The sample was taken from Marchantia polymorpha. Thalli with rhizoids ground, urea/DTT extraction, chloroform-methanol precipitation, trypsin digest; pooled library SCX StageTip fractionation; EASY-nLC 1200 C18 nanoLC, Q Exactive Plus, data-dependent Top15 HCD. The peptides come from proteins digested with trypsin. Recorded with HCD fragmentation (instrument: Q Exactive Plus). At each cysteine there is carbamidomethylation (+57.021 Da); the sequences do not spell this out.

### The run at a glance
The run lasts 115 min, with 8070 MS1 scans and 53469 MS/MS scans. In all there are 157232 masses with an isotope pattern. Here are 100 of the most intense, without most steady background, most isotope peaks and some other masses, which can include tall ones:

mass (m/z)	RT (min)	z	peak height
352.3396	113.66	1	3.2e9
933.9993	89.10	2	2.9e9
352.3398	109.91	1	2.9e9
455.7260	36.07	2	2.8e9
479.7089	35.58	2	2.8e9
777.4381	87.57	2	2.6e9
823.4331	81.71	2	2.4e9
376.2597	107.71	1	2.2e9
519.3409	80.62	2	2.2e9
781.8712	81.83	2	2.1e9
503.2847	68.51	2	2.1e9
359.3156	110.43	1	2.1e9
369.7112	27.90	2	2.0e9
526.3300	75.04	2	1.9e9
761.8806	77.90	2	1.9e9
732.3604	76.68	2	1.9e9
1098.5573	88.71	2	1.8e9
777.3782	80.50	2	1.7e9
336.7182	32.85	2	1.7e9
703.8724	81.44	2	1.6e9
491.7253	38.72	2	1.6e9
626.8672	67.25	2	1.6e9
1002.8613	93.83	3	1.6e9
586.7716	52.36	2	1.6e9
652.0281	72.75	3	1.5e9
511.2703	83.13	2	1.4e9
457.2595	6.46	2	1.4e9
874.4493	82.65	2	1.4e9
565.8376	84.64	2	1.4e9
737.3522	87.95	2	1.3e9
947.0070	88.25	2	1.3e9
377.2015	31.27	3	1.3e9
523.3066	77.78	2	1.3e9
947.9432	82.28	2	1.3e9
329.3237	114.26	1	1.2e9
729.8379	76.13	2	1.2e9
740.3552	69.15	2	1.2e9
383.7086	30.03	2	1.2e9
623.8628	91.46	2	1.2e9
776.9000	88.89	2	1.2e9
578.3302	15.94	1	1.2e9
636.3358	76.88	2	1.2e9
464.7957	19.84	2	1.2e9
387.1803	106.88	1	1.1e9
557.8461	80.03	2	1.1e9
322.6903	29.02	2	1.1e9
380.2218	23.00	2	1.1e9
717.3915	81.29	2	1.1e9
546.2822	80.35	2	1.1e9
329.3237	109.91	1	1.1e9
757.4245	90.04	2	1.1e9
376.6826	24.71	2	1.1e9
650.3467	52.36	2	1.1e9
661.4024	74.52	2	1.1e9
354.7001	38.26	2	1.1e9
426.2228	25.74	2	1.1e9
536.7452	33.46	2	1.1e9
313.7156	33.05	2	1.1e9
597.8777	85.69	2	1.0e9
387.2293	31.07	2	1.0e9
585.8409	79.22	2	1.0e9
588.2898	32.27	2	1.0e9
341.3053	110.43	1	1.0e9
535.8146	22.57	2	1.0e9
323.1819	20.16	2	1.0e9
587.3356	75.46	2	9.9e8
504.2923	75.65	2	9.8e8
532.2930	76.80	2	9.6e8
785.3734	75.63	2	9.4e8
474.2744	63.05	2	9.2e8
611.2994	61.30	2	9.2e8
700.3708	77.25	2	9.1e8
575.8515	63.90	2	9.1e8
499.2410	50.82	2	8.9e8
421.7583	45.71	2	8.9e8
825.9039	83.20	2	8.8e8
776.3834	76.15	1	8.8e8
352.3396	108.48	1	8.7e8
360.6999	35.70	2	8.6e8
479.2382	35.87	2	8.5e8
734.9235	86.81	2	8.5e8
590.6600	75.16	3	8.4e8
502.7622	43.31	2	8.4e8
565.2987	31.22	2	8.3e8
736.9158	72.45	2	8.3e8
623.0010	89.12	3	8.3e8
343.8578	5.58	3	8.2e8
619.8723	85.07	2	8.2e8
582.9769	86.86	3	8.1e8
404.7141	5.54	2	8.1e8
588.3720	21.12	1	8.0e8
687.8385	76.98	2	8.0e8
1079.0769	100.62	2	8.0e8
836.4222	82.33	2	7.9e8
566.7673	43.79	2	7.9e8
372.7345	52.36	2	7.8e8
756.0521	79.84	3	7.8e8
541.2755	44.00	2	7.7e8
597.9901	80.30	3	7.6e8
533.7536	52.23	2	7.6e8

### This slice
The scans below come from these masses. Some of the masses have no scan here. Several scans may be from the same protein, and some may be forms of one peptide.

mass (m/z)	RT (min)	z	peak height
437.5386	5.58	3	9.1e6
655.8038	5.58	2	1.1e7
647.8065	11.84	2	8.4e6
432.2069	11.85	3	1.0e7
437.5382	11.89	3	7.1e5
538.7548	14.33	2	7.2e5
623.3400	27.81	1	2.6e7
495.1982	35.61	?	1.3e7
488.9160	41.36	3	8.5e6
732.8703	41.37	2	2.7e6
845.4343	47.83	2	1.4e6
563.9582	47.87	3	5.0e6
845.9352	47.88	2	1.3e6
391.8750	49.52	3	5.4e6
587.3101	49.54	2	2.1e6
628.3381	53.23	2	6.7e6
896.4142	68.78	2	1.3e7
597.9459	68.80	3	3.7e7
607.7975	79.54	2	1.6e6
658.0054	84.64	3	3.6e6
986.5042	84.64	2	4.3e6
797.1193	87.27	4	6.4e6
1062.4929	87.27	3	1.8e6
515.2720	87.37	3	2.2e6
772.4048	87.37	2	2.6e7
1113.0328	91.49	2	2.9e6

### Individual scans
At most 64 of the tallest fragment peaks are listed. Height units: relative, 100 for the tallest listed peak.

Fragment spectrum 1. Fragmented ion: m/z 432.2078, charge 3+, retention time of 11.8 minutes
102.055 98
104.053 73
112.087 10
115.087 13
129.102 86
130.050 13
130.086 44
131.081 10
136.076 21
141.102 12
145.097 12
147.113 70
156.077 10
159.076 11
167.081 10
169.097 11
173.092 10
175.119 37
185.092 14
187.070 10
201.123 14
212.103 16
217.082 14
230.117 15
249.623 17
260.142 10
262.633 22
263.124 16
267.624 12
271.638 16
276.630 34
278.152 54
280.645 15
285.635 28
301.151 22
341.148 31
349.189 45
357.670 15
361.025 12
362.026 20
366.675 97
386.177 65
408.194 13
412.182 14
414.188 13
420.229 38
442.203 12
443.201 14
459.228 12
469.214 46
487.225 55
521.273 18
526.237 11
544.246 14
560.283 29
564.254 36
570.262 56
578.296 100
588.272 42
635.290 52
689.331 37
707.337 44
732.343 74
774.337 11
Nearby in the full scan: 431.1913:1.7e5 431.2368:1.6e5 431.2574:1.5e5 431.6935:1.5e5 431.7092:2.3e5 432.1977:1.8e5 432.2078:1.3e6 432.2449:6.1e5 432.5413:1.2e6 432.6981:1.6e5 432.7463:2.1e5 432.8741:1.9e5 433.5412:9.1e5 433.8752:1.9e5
Peak assignments:
y1 +K: 147.113
y2 +M: 278.152
y3 +A: 349.189
y4 +A: 420.229
y5 +T: 521.273
y6 +G: 578.296
y7 +E: 707.337
b4: 386.177
b5 +T: 487.225
b6 +T: 588.272
b8 +EG: 774.337
y1-H2O: 129.102
y1-NH3: 130.086
y2-H2O: 260.142
y6-H2O: 560.283
y6-H2O++: 280.645
y7-H2O: 689.331
b5-H2O: 469.214
b6-H2O: 570.262
b6-H2O++: 285.635
a5: 459.228
internal-GT-CO: 131.081
internal-TA-CO: 145.097
internal-GT: 159.076
internal-TA: 173.092
internal-EG: 187.070
internal-DT: 217.082
internal-GTAA: 301.151
immonium E: 102.055
immonium M: 104.053
immonium R-NH3: 112.087
Sequence: GRGDTTEGTAAMK 99%
Source protein: DNA/RNA-binding protein Alba-like domain-containing protein (Mp_3g02600, A0AAF6AWR5)

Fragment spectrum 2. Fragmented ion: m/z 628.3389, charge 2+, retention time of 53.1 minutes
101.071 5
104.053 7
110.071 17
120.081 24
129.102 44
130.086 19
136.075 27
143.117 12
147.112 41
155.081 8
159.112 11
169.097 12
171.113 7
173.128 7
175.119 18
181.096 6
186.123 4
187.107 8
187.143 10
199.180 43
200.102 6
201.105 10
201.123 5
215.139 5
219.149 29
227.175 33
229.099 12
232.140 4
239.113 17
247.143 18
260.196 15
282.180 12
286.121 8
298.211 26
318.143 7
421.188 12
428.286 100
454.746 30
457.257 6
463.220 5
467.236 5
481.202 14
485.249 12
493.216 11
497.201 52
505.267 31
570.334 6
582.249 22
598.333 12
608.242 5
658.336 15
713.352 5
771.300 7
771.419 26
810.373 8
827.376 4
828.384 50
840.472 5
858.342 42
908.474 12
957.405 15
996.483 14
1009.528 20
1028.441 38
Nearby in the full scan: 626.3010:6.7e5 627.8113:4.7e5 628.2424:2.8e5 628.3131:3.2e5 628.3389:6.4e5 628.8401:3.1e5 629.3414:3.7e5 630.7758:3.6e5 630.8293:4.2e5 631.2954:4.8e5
Peak assignments:
y1 +K: 147.112
y2 +I: 260.196
y4 +PA: 428.286
y6 +DD: 658.336
y7 +I: 771.419
y8 +H: 908.474
y8++: 454.746
y9 +T: 1009.528
y9++: 505.267
b2 +FV: 247.143
b4 +TH: 485.249
b5 +I: 598.333
b6 +D: 713.352
b7 +D: 828.384
b8++ +P: 463.220
b9 +A: 996.483
y1-H2O: 129.102
y1-NH3: 130.086
b4-H2O: 467.236
b7-H2O: 810.373
a2: 219.149
a4: 457.257
a5: 570.334
internal-PA: 169.097
internal-VT-CO: 173.128
internal-VT: 201.123
internal-TH: 239.113
internal-PAI: 282.180
internal-HIDD: 481.202
immonium H: 110.071
immonium F: 120.081
Sequence: FVTHIDDPAIK 99%
Source protein: Methyltransferase type 11 domain-containing protein (AXG93_1502s1280, A0A176WD37)

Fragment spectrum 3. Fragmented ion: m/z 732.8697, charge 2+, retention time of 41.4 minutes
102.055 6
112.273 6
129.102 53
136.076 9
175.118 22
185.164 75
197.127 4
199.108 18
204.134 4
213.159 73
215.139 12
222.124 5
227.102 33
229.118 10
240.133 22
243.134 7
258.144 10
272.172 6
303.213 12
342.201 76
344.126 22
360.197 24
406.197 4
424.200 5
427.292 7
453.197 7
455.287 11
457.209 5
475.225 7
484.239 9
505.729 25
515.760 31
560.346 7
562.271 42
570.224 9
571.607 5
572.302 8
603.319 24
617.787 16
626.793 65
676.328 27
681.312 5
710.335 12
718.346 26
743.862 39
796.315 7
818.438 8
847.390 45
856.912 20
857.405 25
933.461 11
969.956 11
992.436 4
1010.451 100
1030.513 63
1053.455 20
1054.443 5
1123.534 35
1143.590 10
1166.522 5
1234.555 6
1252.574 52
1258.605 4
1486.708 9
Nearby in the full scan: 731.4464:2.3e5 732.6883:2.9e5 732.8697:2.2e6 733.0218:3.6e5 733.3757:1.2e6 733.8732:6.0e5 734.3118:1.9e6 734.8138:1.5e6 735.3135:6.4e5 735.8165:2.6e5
Peak assignments:
y1 +R: 175.118
y3 +NA: 360.197
y4 +D: 475.225
y5 +K: 603.319
y6 +D: 718.346
y7 +E: 847.390
y7++: 424.200
y8 +Y: 1010.451
y8++: 505.729
y9 +I: 1123.534
y9++: 562.271
y10 +E: 1252.574
y10++: 626.793
y11++ +V: 676.328
b2 +LV: 213.159
b3 +E: 342.201
b4 +I: 455.287
y4-H2O: 457.209
y8-H2O: 992.436
y10-H2O++: 617.787
a2: 185.164
a4: 427.292
internal-EI-CO: 215.139
internal-VE: 229.118
internal-EI: 243.134
internal-EIY: 406.197
immonium E: 102.055
immonium Y: 136.076
Sequence: LVEIYEDKDNAR 99%
Source protein: Matrin-type domain-containing protein (AXG93_2779s1170, A0A176W3H3)

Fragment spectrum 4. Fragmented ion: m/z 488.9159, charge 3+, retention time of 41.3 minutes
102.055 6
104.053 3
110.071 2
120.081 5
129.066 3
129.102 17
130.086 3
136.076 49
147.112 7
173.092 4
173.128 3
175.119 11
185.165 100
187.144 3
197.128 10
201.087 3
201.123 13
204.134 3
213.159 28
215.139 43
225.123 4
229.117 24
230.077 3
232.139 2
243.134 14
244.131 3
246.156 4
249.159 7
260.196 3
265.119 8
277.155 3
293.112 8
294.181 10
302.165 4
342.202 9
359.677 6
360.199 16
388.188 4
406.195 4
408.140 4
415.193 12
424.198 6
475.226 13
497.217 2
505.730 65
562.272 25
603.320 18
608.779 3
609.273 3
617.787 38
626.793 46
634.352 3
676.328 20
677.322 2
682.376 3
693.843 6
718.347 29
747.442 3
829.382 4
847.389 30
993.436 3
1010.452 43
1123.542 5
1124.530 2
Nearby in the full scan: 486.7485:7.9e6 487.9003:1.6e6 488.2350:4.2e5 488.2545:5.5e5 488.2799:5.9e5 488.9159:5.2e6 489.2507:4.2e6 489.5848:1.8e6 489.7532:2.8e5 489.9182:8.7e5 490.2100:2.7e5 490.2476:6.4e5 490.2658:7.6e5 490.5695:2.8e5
Same neutral mass as scan 3, at another charge and at about the same time. The peaks in common include that scan's y7, y7++, y8, y8++, y9, y9++, y10++ and y11++.
Peak assignments:
y1 +R: 175.119
y2 +A: 246.156
y3 +N: 360.199
y4 +D: 475.226
y5 +K: 603.320
y5++: 302.165
y6 +D: 718.347
y6++: 359.677
y7 +E: 847.389
y7++: 424.198
y8 +Y: 1010.452
y8++: 505.730
y9 +I: 1123.542
y9++: 562.272
y10++ +E: 626.793
y11++ +V: 676.328
b2 +LV: 213.159
b3 +E: 342.202
y7-H2O: 829.382
y7-H2O++: 415.193
y8-NH3++: 497.217
y10-H2O++: 617.787
a2: 185.165
internal-VE-CO: 201.123
internal-EI-CO: 215.139
internal-EI-H2O: 225.123
internal-VE: 229.117
internal-DN: 230.077
internal-EI: 243.134
internal-DK: 244.131
internal-IY-CO: 249.159
internal-YE-CO: 265.119
internal-IY: 277.155
internal-YE: 293.112
internal-EIY-H2O: 388.188
internal-EIY: 406.195
internal-YED: 408.140
immonium E: 102.055
immonium Y: 136.076
Sequence: LVEIYEDKDNAR 99%
Source protein: Matrin-type domain-containing protein (AXG93_2779s1170, A0A176W3H3)

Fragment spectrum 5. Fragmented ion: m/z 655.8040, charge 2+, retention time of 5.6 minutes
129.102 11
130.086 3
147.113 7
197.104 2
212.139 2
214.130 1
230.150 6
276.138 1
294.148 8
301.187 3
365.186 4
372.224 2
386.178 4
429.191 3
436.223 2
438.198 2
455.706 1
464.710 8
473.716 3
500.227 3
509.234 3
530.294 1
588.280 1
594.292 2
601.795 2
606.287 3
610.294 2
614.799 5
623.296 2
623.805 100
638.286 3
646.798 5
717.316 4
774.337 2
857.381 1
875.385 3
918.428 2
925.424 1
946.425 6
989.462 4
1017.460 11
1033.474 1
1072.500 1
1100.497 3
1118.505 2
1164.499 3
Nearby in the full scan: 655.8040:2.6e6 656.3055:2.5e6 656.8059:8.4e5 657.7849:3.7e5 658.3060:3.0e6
Compared with scan 1, the neutral mass is about 15.99 Da heavier. Shared peaks include that scan's b4, b6, b8 and y1. Moved by the same mass: scan 1's y2 to 294.148, y3 to 365.186, y4 to 436.223, y6 to 594.292.
Peak assignments:
y1 +K: 147.113
y2 +M[Oxidation]: 294.148
y3 +A: 365.186
y4 +A: 436.223
y6 +GT: 594.292
y9 +TTE: 925.424
b2 +GR: 214.130
b4 +GD: 386.178
b6 +TT: 588.280
b7 +E: 717.316
b8 +G: 774.337
b9 +T: 875.385
b9++: 438.198
b10 +A: 946.425
b10++: 473.716
b11 +A: 1017.460
b11++: 509.234
b12 +M[Oxidation]: 1164.499
y1-H2O: 129.102
y1-NH3: 130.086
y2-CH4SO: 230.150
y2-H2O: 276.138
y3-CH4SO: 301.187
y4-CH4SO: 372.224
y6-CH4SO: 530.294
y11-CH4SO: 1033.474
b2-NH3: 197.104
b9-H2O: 857.381
b9-H2O++: 429.191
b10-H2O++: 464.710
b11-H2O++: 500.227
b12-CH4SO: 1100.497
a10: 918.428
a11: 989.462
prec-CH4SO++: 623.805
prec-H2O++: 646.798
Sequence: GRGDTTEGTAAM[Oxidation]K 99%
Source protein: DNA/RNA-binding protein Alba-like domain-containing protein (Mp_3g02600, A0AAF6AWR5)

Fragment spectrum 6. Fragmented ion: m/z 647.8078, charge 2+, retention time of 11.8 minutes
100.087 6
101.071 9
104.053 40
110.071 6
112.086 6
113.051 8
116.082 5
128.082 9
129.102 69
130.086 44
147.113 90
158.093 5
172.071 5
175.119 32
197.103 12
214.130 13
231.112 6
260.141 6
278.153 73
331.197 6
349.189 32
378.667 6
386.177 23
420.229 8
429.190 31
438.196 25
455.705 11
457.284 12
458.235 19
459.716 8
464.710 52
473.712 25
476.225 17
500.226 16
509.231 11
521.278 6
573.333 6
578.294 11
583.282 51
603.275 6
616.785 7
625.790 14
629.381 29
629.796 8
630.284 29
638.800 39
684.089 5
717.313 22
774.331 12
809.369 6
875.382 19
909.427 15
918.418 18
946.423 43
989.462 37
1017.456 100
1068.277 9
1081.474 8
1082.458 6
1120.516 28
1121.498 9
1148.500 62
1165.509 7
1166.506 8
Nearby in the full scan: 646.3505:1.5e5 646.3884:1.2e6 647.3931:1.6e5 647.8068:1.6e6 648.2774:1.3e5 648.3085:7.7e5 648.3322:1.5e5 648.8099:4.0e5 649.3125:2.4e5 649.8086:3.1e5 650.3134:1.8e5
Same neutral mass as scan 1, in a different charge state and at about the same time. Recurring here: scan 1's b4, b8, y1, y2, y3, y4, y5 and y6.
Peak assignments:
y1 +K: 147.113
y2 +M: 278.153
y3 +A: 349.189
y4 +A: 420.229
y5 +T: 521.278
y6 +G: 578.294
y9 +TTE: 909.427
y11 +GD: 1081.474
b2 +GR: 214.130
b4 +GD: 386.177
b7 +TTE: 717.313
b8 +G: 774.331
b9 +T: 875.382
b9++: 438.196
b10 +A: 946.423
b10++: 473.712
b11 +A: 1017.456
b11++: 509.231
b12 +M: 1148.500
y1-H2O: 129.102
y1-NH3: 130.086
y2-H2O: 260.141
b2-NH3: 197.103
b8-H2O++: 378.667
b9-H2O++: 429.190
b10-H2O++: 464.710
b11-H2O++: 500.226
a11: 989.462
prec-H2O++: 638.800
immonium M: 104.053
immonium R-NH3: 112.086
Sequence: GRGDTTEGTAAMK 99%
Source protein: DNA/RNA-binding protein Alba-like domain-containing protein (Mp_3g02600, A0AAF6AWR5)

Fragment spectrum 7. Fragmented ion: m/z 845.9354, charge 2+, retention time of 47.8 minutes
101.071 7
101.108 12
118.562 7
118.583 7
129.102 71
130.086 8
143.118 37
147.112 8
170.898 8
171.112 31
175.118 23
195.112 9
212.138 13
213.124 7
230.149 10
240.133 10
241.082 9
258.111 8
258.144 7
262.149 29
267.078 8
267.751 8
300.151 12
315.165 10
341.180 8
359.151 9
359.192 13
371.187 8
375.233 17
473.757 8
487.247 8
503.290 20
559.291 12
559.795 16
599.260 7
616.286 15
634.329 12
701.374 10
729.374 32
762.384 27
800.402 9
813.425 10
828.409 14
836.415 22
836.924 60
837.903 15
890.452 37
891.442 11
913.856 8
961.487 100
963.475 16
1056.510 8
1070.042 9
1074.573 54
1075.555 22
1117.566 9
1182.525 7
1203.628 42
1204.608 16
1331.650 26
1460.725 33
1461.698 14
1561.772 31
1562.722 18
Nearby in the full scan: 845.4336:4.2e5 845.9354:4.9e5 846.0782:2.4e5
Peak assignments:
y1 +R: 175.118
y2 +S: 262.149
y3 +I: 375.233
y4 +Q: 503.290
y5 +M: 634.329
y6 +Q: 762.384
y7 +Q: 890.452
y8 +A: 961.487
y9 +I: 1074.573
y10 +E: 1203.628
y11 +Q: 1331.650
y12 +E: 1460.725
y13 +T: 1561.772
b2 +KT: 230.149
b3 +E: 359.192
b4 +Q: 487.247
b5 +E: 616.286
b6 +I: 729.374
b7 +A: 800.402
b9 +QQ: 1056.510
b2-H2O: 212.138
b2-NH3: 213.124
b3-H2O: 341.180
b5-NH3: 599.260
a1: 101.108
a6: 701.374
prec-H2O++: 836.415
prec-NH3++: 836.924
internal-TEQ: 359.151
immonium Q: 101.071
Sequence: KTEQEIAQQMQISR as its M+1 isotope 99%
Source protein: Matrin-type domain-containing protein (AXG93_2779s1170, A0A176W3H3)

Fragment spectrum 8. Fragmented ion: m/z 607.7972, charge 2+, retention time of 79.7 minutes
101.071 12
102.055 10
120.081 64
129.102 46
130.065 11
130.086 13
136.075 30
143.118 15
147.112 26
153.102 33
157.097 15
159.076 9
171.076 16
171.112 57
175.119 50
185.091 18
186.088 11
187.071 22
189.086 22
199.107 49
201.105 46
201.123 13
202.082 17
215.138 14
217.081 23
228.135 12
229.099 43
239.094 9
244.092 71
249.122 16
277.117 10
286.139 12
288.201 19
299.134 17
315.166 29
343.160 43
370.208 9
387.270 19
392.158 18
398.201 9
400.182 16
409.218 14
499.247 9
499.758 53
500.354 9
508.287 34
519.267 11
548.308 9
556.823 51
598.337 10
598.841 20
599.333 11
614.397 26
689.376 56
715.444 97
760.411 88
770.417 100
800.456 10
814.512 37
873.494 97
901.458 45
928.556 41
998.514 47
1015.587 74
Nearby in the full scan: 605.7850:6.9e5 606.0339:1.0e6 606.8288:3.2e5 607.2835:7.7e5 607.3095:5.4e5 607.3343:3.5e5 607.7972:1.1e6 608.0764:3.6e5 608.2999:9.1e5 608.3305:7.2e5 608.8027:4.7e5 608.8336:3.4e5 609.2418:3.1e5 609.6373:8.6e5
Peak assignments:
y1 +R: 175.119
y3 +FS: 409.218
y4 +V: 508.287
y6 +YV: 770.417
y7 +M: 901.458
y8 +P: 998.514
y8++: 499.758
b2 +TD: 217.081
a2: 189.086
a3: 286.139
immonium F: 120.081
immonium Y: 136.075
Sequence: TDPMYVVFSR 99%
Source protein: Methyltransferase type 11 domain-containing protein (AXG93_1502s1280, A0A176WD37)

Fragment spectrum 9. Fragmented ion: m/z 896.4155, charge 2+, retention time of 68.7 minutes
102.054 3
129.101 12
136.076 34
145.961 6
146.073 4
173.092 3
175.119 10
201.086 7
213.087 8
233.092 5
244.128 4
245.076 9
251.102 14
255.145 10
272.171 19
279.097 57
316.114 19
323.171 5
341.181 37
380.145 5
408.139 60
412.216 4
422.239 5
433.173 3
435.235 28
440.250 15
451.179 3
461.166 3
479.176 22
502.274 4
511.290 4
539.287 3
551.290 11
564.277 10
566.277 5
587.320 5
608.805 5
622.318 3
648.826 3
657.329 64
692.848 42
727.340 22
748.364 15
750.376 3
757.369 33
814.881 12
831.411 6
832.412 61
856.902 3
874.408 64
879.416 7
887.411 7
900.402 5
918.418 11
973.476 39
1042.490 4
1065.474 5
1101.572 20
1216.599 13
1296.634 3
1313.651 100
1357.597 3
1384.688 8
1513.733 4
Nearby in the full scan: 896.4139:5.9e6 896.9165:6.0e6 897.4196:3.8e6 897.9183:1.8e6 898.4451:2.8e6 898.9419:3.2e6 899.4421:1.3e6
Peak assignments:
y1 +R: 175.119
y2 +P: 272.171
y3 +Y: 435.235
y4 +E: 564.277
y5 +Y: 727.340
y6 +F: 874.408
y7 +V: 973.476
y8 +K: 1101.572
y8++: 551.290
y9 +D: 1216.599
y9++: 608.805
y10 +P: 1313.651
y10++: 657.329
y11 +A: 1384.688
y11++: 692.848
y12 +E: 1513.733
y12++: 757.369
y13++ +D: 814.881
b2 +YD: 279.097
b3 +E: 408.139
b4 +A: 479.176
b8: 918.418
b11 +FYE: 1357.597
y2-NH3: 255.145
y10-NH3: 1296.634
y12-H2O++: 748.364
b4-H2O: 461.166
b8-H2O: 900.402
a2: 251.102
a3: 380.145
a4: 451.179
prec-H2O++: 887.411
internal-EA-CO: 173.092
internal-EA: 201.086
internal-PD: 213.087
internal-DK: 244.128
internal-DE: 245.076
internal-DEA: 316.114
internal-PDK: 341.181
internal-APDK: 412.216
internal-PDKV: 440.250
internal-PDKVF: 587.320
internal-PDKVFY: 750.376
immonium E: 102.054
immonium Y: 136.076
Sequence: YDEAPDKVFYEYPR 99%
Source protein: Methyltransferase type 11 domain-containing protein (AXG93_1502s1280, A0A176WD37)

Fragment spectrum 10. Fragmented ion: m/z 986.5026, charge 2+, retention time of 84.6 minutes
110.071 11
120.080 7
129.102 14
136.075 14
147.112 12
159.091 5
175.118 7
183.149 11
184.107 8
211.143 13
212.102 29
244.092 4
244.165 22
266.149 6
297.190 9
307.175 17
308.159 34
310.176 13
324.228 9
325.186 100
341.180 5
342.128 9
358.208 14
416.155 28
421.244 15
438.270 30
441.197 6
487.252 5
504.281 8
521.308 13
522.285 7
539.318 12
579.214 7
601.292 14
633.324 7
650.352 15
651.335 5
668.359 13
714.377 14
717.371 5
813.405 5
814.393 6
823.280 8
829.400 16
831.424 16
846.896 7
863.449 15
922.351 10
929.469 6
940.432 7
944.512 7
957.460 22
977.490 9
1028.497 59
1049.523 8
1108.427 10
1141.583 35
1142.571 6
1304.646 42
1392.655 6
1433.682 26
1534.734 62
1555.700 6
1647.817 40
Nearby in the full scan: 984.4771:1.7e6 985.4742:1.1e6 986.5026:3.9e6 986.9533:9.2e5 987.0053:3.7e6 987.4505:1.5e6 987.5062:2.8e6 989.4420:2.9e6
Peak assignments:
y1 +K: 147.112
y2 +P: 244.165
y3 +N: 358.208
y4 +E: 487.252
y5 +N: 601.292
y6 +L: 714.377
y7 +D: 829.400
y8 +Q: 957.460
y9 +A: 1028.497
y10 +I: 1141.583
y11 +Y: 1304.646
y12 +E: 1433.682
y13 +T: 1534.734
y14 +L: 1647.817
b2 +NP: 212.102
b3 +I: 325.186
b4 +L: 438.270
b5 +T: 539.318
b6 +E: 668.359
b7 +Y: 831.424
b8 +I: 944.512
y1-H2O: 129.102
y3-NH3: 341.180
y8-NH3: 940.432
b3-H2O: 307.175
b3-NH3: 308.159
b4-NH3: 421.244
b5-H2O: 521.308
b6-H2O: 650.352
b6-NH3: 651.335
b7-H2O: 813.405
b7-NH3: 814.393
a2: 184.107
a3: 297.190
prec-H2O++: 977.490
internal-PI-CO: 183.149
internal-PI: 211.143
internal-QD: 244.092
internal-PIL: 324.228
immonium Y: 136.075
Sequence: NPILTEYIAQDLNENPK 99%
Source protein: Methyltransferase type 11 domain-containing protein (AXG93_1502s1280, A0A176WD37)
Likely co-fragmented peptide: DYHYEDVWPEDVIYK (2+), giving y2 310.176, b3 416.155, b4 579.214, y7 863.449, b7 922.351, y8 1049.523, b8 1108.427, y11 1392.655

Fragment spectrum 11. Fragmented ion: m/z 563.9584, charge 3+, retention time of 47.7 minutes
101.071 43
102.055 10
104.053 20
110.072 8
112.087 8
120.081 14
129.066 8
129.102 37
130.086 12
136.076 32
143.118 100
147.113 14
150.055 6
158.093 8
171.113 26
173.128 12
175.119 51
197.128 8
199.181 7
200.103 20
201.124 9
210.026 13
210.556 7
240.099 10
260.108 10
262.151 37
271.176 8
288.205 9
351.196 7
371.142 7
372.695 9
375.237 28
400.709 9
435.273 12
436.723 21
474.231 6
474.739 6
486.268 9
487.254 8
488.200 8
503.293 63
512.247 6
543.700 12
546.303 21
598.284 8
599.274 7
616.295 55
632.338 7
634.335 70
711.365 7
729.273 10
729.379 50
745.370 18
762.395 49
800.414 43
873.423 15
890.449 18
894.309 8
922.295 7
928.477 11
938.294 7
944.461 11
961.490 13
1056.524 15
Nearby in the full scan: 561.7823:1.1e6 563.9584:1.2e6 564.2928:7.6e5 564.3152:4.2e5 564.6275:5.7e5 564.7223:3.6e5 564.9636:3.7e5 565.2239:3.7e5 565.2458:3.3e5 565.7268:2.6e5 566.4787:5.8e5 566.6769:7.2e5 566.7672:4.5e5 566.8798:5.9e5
Peak assignments:
y1 +R: 175.119
y2 +S: 262.151
y3 +I: 375.237
y4 +Q: 503.293
y5 +M: 634.335
y6 +Q: 762.395
y7 +Q: 890.449
y8 +A: 961.490
b4: 487.254
b5 +E: 616.295
b6 +I: 729.379
b7 +A: 800.414
b7++: 400.709
b8 +Q: 928.477
b9 +Q: 1056.524
y1-NH3: 158.093
y4-NH3: 486.268
y6-NH3: 745.370
y6-H2O++: 372.695
y7-NH3: 873.423
y7-H2O++: 436.723
y8-NH3: 944.461
b5-H2O: 598.284
b5-NH3: 599.274
b6-H2O: 711.365
internal-IS-CO: 173.128
internal-AQ: 200.103
internal-IS: 201.124
internal-QM: 260.108
internal-TEQE: 488.200
immonium Q: 101.071
immonium E: 102.055
immonium M: 104.053
immonium R-NH3: 112.087
Sequence: KTEQEIAQQMQISR 99%
Source protein: Matrin-type domain-containing protein (AXG93_2779s1170, A0A176W3H3)

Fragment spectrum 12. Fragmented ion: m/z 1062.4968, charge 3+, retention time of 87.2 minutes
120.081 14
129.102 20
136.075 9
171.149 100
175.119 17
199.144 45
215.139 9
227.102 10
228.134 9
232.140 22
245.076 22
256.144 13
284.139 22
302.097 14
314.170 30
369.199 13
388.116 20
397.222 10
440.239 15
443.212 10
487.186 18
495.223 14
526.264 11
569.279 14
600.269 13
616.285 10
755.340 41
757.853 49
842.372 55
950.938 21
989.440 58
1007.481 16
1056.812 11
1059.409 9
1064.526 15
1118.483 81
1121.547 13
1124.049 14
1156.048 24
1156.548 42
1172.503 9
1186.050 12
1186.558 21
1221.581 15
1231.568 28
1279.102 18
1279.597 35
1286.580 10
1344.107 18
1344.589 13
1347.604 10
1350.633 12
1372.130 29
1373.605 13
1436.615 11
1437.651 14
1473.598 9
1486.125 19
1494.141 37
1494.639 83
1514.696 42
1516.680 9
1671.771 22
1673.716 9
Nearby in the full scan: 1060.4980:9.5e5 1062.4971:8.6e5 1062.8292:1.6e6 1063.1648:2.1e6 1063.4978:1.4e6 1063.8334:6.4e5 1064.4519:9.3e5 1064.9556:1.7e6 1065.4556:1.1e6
Peak assignments:
y1 +R: 175.119
y2 +G: 232.140
y3 +H: 369.199
y4 +A: 440.239
y5 +E: 569.279
y7 +GE: 755.340
y8 +S: 842.372
y9 +F: 989.440
y9++: 495.223
y10 +E: 1118.483
y11 +I: 1231.568
y11++: 616.285
y13 +PW: 1514.696
y13++: 757.853
y16++ +KEE: 950.938
y17++ +L: 1007.481
y19++ +DL: 1121.547
y20++ +E: 1186.050
y21++ +A: 1221.581
y22++ +D: 1279.102
y24++ +GE: 1372.130
y26++ +DE: 1494.141
b2 +VV: 199.144
b3 +D: 314.170
b4 +E: 443.212
b10: 1059.409
b11 +L: 1172.503
b15: 1671.771
b24++: 1373.605
a2: 171.149
prec-NH3+++: 1056.812
internal-EP: 227.102
internal-DE: 245.076
internal-PW-CO: 256.144
internal-PW: 284.139
internal-DEG: 302.097
internal-PWI: 397.222
internal-EPWI: 526.264
immonium F: 120.081
y20++ M+1: 1186.558
y22++ M+1: 1279.597
y26++ M+1: 1494.639
Sequence: VVDEGEDAEDLLKEEPWIEFSGEEAHGR 90%
Source protein: Matrin-type domain-containing protein (AXG93_2779s1170, A0A176W3H3)

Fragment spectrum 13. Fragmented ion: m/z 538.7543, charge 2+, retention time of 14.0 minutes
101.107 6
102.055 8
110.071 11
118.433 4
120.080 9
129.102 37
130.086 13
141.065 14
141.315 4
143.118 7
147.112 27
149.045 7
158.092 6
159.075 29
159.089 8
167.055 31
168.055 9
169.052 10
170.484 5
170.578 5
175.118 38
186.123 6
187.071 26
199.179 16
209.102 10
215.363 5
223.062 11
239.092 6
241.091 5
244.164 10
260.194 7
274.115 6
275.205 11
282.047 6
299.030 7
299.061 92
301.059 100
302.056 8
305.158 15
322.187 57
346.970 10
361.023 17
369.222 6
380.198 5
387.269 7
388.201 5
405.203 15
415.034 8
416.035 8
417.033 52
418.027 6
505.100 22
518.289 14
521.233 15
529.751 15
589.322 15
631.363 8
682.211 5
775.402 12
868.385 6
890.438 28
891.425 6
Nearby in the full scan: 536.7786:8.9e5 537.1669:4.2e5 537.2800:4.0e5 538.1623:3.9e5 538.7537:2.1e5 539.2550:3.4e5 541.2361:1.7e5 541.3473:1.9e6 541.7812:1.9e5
Peak assignments:
y1 +K: 147.112
y2 +K: 275.205
y5 +NAE: 589.322
y6 +W: 775.402
y6++: 388.201
y7 +D: 890.438
b2 +GE: 187.071
y1-H2O: 129.102
y1-NH3: 130.086
a2: 159.075
prec-H2O++: 529.751
immonium K: 101.107
immonium E: 102.055
immonium W: 159.089
Sequence: GEDWNAEKK 80%
Source protein: Hcy-binding domain-containing protein (AXG93_4875s1120, A0A176WP99), if the peptide is right

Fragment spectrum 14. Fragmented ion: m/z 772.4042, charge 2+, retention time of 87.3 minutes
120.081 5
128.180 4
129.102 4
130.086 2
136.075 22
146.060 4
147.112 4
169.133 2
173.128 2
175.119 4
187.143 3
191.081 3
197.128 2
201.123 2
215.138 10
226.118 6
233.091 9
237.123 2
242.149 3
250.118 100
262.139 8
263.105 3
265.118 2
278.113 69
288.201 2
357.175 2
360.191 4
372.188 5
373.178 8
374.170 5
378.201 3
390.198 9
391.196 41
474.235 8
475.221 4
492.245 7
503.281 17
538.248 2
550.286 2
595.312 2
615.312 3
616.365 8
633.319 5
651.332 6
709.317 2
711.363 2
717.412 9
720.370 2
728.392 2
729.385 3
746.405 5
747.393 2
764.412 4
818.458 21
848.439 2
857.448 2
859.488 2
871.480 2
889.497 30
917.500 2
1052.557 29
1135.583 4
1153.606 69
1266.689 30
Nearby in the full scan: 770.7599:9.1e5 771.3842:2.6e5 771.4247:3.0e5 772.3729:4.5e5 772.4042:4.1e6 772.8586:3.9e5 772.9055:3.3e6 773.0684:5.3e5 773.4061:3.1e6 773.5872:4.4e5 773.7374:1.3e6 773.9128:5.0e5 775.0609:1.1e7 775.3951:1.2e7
Peak assignments:
y1 +K: 147.112
y2 +D: 262.139
y3 +Q: 390.198
y4 +L: 503.281
y5 +L: 616.365
y6 +T: 717.412
y7 +T: 818.458
y8 +A: 889.497
y9 +Y: 1052.557
y10 +T: 1153.606
y11 +I: 1266.689
b2 +NY: 278.113
b3 +I: 391.196
b4 +T: 492.245
y1-H2O: 129.102
y1-NH3: 130.086
y3-H2O: 372.188
y8-H2O: 871.480
b3-NH3: 374.170
b4-H2O: 474.235
b4-NH3: 475.221
b6-NH3: 709.317
a2: 250.118
internal-IT-CO: 187.143
internal-IT-H2O: 197.128
internal-IT: 215.138
internal-TY-CO: 237.123
internal-LQ: 242.149
internal-TY: 265.118
internal-LQD: 357.175
internal-YIT-H2O: 360.191
internal-YIT: 378.201
immonium Y: 136.075
Sequence: NYITYATTLLQDK 99%
Source protein: DNA/RNA-binding protein Alba-like domain-containing protein (Mp_3g02600, A0AAF6AWR5)

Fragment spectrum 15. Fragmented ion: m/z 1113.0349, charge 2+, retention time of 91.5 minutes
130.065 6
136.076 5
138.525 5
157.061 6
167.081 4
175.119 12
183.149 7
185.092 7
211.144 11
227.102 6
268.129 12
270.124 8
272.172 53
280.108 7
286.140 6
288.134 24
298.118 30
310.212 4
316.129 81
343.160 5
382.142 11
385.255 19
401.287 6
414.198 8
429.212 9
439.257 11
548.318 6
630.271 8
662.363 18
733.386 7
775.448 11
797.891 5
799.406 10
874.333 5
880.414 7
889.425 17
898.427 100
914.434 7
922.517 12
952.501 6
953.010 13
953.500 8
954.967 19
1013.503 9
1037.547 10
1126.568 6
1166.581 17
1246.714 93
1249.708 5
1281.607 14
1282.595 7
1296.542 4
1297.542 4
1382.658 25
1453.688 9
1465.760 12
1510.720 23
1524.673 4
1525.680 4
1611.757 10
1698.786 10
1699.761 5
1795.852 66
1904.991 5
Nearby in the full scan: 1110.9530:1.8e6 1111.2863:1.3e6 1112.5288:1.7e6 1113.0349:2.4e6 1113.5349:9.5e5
Peak assignments:
y1 +R: 175.119
y2 +P: 272.172
y3 +I: 385.255
y4 +Y: 548.318
y5 +N: 662.363
y6 +I: 775.448
y7 +F: 922.517
y8 +D: 1037.547
y9 +E: 1166.581
y10 +D: 1281.607
y11 +T: 1382.658
y12 +A: 1453.688
y13 +G: 1510.720
y14 +T: 1611.757
y15 +S: 1698.786
y16 +P: 1795.852
y16++: 898.427
y17++ +I: 954.967
b2 +EW: 316.129
b3 +I: 429.212
y16-H2O++: 889.425
b2-H2O: 298.118
a2: 288.134
internal-PS-H2O: 167.081
internal-IP-CO: 183.149
internal-PS: 185.092
internal-IP: 211.144
internal-PST-H2O: 268.129
internal-PST: 286.140
internal-PSTG: 343.160
internal-PSTGA: 414.198
immonium Y: 136.076
Sequence: EWIPSTGATDEDFINYIPR as its M+1 isotope 99%
Source protein: Hcy-binding domain-containing protein (AXG93_4875s1120, A0A176WP99)

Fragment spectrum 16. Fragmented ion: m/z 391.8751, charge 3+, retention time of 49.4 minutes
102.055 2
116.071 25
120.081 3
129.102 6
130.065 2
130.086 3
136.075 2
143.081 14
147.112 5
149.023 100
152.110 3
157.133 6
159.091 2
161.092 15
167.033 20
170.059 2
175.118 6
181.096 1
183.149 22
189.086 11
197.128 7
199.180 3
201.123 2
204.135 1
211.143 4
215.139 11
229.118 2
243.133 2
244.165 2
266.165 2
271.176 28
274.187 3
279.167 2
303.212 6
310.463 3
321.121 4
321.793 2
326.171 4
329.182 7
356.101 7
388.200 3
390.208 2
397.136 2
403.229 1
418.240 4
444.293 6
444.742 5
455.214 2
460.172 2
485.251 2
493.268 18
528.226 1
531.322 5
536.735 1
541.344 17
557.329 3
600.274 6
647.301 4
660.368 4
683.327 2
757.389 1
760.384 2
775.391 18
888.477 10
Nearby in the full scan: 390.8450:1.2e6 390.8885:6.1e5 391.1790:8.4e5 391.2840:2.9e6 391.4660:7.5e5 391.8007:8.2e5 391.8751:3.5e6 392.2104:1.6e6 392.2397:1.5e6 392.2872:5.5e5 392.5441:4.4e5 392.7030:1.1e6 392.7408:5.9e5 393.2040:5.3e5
Peak assignments:
y1 +K: 147.112
y2 +R: 303.212
y2++: 152.110
y3 +D: 418.240
y4 +L: 531.322
y4++: 266.165
y5 +E: 660.368
y6 +D: 775.391
y6++: 388.200
y7 +L: 888.477
y7++: 444.742
y8++ +P: 493.268
y8+++: 329.182
b2 +ST: 189.086
y1-H2O: 129.102
y1-NH3: 130.086
y6-H2O: 757.389
a2: 161.092
internal-PLD: 326.171
internal-PLDE: 455.214
internal-PLDELD: 683.327
immonium E: 102.055
Sequence: STPLDELDRK 99%
Source protein: Matrin-type domain-containing protein (AXG93_2779s1170, A0A176W3H3)

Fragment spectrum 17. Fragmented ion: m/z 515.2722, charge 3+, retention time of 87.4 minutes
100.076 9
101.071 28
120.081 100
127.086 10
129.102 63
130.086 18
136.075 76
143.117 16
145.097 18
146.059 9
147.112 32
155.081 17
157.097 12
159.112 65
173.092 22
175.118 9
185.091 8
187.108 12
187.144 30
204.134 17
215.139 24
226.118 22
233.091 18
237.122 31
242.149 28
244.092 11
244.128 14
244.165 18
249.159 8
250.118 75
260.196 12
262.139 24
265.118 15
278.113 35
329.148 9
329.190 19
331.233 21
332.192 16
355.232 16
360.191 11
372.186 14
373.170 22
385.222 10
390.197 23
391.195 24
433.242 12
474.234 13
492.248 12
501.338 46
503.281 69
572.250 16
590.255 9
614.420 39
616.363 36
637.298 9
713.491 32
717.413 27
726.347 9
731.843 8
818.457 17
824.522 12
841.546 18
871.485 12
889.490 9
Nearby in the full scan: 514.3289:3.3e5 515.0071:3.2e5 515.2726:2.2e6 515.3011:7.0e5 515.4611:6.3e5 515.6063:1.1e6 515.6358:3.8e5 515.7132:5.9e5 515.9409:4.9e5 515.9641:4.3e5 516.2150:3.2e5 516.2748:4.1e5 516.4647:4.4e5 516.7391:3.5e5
Same neutral mass as scan 14, in a different charge state and at about the same time. Shared peaks include scan 14's y1, y2, y3, y4, y5, y6, y7 and y8.
Peak assignments:
y1 +K: 147.112
y2 +D: 262.139
y3 +Q: 390.197
y4 +L: 503.281
y5 +L: 616.363
y6 +T: 717.413
y7 +T: 818.457
y8 +A: 889.490
b2 +NY: 278.113
b3 +I: 391.195
b4 +T: 492.248
b6 +YA: 726.347
y1-H2O: 129.102
y1-NH3: 130.086
y2-H2O: 244.128
y3-H2O: 372.186
y3-NH3: 373.170
y8-H2O: 871.485
b4-H2O: 474.234
b5-H2O: 637.298
a2: 250.118
internal-LLQ: 355.232
immonium Q: 101.071
immonium Y: 136.075
Sequence: NYITYATTLLQDK 99%
Source protein: DNA/RNA-binding protein Alba-like domain-containing protein (Mp_3g02600, A0AAF6AWR5)
Likely co-fragmented peptide: ATAMGTGIQVIGIALK (3+), giving b2 173.092, y2 260.196, y3 331.233, y5 501.338, b7 590.255, y6 614.420, y7 713.491, y8 841.546

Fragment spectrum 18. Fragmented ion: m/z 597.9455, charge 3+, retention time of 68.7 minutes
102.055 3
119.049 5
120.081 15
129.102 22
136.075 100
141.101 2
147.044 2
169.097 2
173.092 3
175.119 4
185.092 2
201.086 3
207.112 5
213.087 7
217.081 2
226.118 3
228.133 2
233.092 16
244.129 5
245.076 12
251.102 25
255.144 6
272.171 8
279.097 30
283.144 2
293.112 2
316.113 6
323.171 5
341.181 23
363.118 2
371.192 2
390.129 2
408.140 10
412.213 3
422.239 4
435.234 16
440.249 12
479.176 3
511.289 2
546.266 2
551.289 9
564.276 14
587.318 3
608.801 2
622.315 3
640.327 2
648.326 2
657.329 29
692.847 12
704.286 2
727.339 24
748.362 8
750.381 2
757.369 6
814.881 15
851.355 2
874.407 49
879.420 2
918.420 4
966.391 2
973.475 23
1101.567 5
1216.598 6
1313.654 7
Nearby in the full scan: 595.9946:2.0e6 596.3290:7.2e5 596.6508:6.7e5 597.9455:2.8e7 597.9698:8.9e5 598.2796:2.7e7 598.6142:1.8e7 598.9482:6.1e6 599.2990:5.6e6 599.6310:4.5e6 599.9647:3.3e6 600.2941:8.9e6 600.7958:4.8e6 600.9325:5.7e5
The same neutral mass as scan 9, in a different charge state and at about the same time. The peaks in common include scan 9's y8++, y9, y9++, y10, y10++, y11++, y12++ and y13++.
Peak assignments:
y1 +R: 175.119
y2 +P: 272.171
y3 +Y: 435.234
y4 +E: 564.276
y5 +Y: 727.339
y6 +F: 874.407
y7 +V: 973.475
y8 +K: 1101.567
y8++: 551.289
y9 +D: 1216.598
y9++: 608.801
y10 +P: 1313.654
y10++: 657.329
y11++ +A: 692.847
y12++ +E: 757.369
y13++ +D: 814.881
b2 +YD: 279.097
b3 +E: 408.140
b4 +A: 479.176
b8: 918.420
y2-NH3: 255.144
y4-H2O: 546.266
y10-H2O++: 648.326
y12-H2O++: 748.362
b3-H2O: 390.129
a2: 251.102
internal-AP-CO: 141.101
internal-AP: 169.097
internal-EA-CO: 173.092
internal-PD-CO: 185.092
internal-EA: 201.086
internal-PD: 213.087
internal-DE-CO: 217.081
internal-DK: 244.129
internal-DE: 245.076
internal-YE: 293.112
internal-DEA: 316.113
internal-PDK: 341.181
internal-PDKV: 440.249
internal-PDKVF: 587.318
internal-PDKVFY: 750.381
immonium E: 102.055
immonium F: 120.081
immonium Y: 136.075
Sequence: YDEAPDKVFYEYPR 99%
Source protein: Methyltransferase type 11 domain-containing protein (AXG93_1502s1280, A0A176WD37)

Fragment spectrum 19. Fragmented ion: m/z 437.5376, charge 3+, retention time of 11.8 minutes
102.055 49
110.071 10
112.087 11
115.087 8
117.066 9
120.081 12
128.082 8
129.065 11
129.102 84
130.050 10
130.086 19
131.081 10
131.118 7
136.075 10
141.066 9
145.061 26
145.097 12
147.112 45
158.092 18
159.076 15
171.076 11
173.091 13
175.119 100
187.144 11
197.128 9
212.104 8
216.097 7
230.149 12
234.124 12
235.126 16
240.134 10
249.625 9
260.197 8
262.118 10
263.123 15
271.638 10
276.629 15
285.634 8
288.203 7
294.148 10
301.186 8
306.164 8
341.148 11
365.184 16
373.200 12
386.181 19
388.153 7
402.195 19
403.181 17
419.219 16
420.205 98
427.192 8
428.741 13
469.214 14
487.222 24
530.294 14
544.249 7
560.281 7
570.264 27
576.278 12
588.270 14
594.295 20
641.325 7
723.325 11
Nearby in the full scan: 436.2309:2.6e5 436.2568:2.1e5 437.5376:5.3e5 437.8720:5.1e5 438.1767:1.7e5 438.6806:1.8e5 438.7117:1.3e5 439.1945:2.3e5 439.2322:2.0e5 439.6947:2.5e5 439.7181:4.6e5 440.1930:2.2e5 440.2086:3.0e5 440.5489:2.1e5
The same neutral mass as scan 5, at another charge, but 6 min later. Recurring here: scan 5's b4, b6, y1, y2, y3 and y6.
Peak assignments:
y1 +K: 147.112
y2 +M[Oxidation]: 294.148
y3 +A: 365.184
y6 +GTA: 594.295
y7 +E: 723.325
b4: 386.181
b5 +T: 487.222
b6 +T: 588.270
y1-H2O: 129.102
y1-NH3: 130.086
y2-CH4SO: 230.149
y3-CH4SO: 301.186
y6-CH4SO: 530.294
y6-H2O: 576.278
b5-H2O: 469.214
b6-H2O: 570.264
b6-H2O++: 285.634
a6: 560.281
immonium E: 102.055
immonium R-NH3: 112.087
Sequence: GRGDTTEGTAAM[Oxidation]K 99%
Source protein: DNA/RNA-binding protein Alba-like domain-containing protein (Mp_3g02600, A0AAF6AWR5)

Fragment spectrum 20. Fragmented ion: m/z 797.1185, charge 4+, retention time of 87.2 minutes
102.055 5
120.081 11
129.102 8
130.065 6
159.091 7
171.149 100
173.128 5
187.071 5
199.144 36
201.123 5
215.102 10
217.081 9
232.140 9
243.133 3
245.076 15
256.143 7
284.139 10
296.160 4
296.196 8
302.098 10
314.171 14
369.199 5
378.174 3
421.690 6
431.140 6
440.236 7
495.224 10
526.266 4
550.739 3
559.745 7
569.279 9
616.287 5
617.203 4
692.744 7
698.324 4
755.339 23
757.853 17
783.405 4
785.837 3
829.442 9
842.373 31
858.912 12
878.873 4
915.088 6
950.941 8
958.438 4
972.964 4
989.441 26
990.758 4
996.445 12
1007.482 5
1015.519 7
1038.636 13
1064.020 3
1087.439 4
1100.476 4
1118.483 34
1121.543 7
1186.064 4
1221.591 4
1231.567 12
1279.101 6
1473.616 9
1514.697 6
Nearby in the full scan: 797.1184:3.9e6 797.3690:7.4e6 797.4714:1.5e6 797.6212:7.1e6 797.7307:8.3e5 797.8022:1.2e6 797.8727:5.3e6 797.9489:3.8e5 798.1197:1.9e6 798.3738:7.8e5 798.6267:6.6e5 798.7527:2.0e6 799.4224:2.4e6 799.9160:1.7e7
The same neutral mass as scan 12, at another charge and at about the same time. The peaks in common include scan 12's y13, y13++, y16++, y17++, y19++, y20++, y21++ and y22++.
Peak assignments:
y2 +GR: 232.140
y3 +H: 369.199
y4 +A: 440.236
y5 +E: 569.279
y6 +E: 698.324
y7 +G: 755.339
y7++: 378.174
y8 +S: 842.373
y8++: 421.690
y9 +F: 989.441
y9++: 495.224
y10 +E: 1118.483
y10++: 559.745
y11 +I: 1231.567
y11++: 616.287
y13 +PW: 1514.697
y13++: 757.853
y16++ +KEE: 950.941
y17++ +L: 1007.482
y18++ +L: 1064.020
y19++ +D: 1121.543
y20++ +E: 1186.064
y21++ +A: 1221.591
y22++ +D: 1279.101
y24+++ +GE: 915.088
y26+++ +DE: 996.445
b2 +VV: 199.144
b3 +D: 314.171
y10-H2O: 1100.476
y10-H2O++: 550.739
b3-H2O: 296.160
a2: 171.149
internal-EG: 187.071
internal-VD: 215.102
internal-DE-CO: 217.081
internal-IE: 243.133
internal-DE: 245.076
internal-PW-CO: 256.143
internal-PW: 284.139
internal-DEG: 302.098
internal-DEGE: 431.140
internal-EPWI: 526.266
immonium E: 102.055
immonium F: 120.081
immonium W: 159.091
Sequence: VVDEGEDAEDLLKEEPWIEFSGEEAHGR 99%
Source protein: Matrin-type domain-containing protein (AXG93_2779s1170, A0A176W3H3)

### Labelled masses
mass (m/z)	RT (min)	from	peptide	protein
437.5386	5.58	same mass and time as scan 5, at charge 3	GRGDTTEGTAAM[Oxidation]K	DNA/RNA-binding protein Alba-like domain-containing protein (A0AAF6AWR5)
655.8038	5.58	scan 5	GRGDTTEGTAAM[Oxidation]K	DNA/RNA-binding protein Alba-like domain-containing protein (A0AAF6AWR5)
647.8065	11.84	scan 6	GRGDTTEGTAAMK	DNA/RNA-binding protein Alba-like domain-containing protein (A0AAF6AWR5)
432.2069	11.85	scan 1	GRGDTTEGTAAMK	DNA/RNA-binding protein Alba-like domain-containing protein (A0AAF6AWR5)
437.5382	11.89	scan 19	GRGDTTEGTAAM[Oxidation]K	DNA/RNA-binding protein Alba-like domain-containing protein (A0AAF6AWR5)
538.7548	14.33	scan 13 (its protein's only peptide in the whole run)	GEDWNAEKK (uncertain)	Hcy-binding domain-containing protein (A0A176WP99), if the peptide is right (rests on one peptide)
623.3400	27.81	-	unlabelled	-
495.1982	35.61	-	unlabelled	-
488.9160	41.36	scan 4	LVEIYEDKDNAR	Matrin-type domain-containing protein (A0A176W3H3)
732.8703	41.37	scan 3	LVEIYEDKDNAR	Matrin-type domain-containing protein (A0A176W3H3)
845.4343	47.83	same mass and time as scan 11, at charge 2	KTEQEIAQQMQISR	Matrin-type domain-containing protein (A0A176W3H3)
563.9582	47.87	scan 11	KTEQEIAQQMQISR	Matrin-type domain-containing protein (A0A176W3H3)
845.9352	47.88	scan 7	KTEQEIAQQMQISR as its M+1 isotope	Matrin-type domain-containing protein (A0A176W3H3)
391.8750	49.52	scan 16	STPLDELDRK	Matrin-type domain-containing protein (A0A176W3H3)
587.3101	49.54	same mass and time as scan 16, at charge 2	STPLDELDRK	Matrin-type domain-containing protein (A0A176W3H3)
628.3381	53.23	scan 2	FVTHIDDPAIK	Methyltransferase type 11 domain-containing protein (A0A176WD37)
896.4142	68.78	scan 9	YDEAPDKVFYEYPR	Methyltransferase type 11 domain-containing protein (A0A176WD37)
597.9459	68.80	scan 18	YDEAPDKVFYEYPR	Methyltransferase type 11 domain-containing protein (A0A176WD37)
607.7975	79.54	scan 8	TDPMYVVFSR	Methyltransferase type 11 domain-containing protein (A0A176WD37)
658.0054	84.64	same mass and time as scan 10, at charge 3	NPILTEYIAQDLNENPK	Methyltransferase type 11 domain-containing protein (A0A176WD37)
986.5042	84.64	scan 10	NPILTEYIAQDLNENPK	Methyltransferase type 11 domain-containing protein (A0A176WD37)
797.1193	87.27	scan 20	VVDEGEDAEDLLKEEPWIEFSGEEAHGR	Matrin-type domain-containing protein (A0A176W3H3)
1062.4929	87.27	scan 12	VVDEGEDAEDLLKEEPWIEFSGEEAHGR	Matrin-type domain-containing protein (A0A176W3H3)
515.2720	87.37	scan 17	NYITYATTLLQDK	DNA/RNA-binding protein Alba-like domain-containing protein (A0AAF6AWR5)
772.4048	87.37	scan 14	NYITYATTLLQDK	DNA/RNA-binding protein Alba-like domain-containing protein (A0AAF6AWR5)
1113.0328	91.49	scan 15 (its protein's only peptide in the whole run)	EWIPSTGATDEDFINYIPR as its M+1 isotope	Hcy-binding domain-containing protein (A0A176WP99) (rests on one peptide)

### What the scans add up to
- Scans 1, 5, 6, 14, 17 and 19: 2 peptides of DNA/RNA-binding protein Alba-like domain-containing protein (Mp_3g02600, A0AAF6AWR5). These scans cover residues 31-43 and 230-242 of its 299 residues.
- Scans 2, 8, 9, 10 and 18: 4 peptides of Methyltransferase type 11 domain-containing protein (AXG93_1502s1280, A0A176WD37). These scans cover residues 94-118, 171-187 and 281-290 of its 294 residues.
- Scans 3, 4, 7, 11, 12, 16 and 20: 4 peptides of Matrin-type domain-containing protein (AXG93_2779s1170, A0A176W3H3). These scans cover residues 58-69, 110-137, 293-302 and 314-327 of its 511 residues.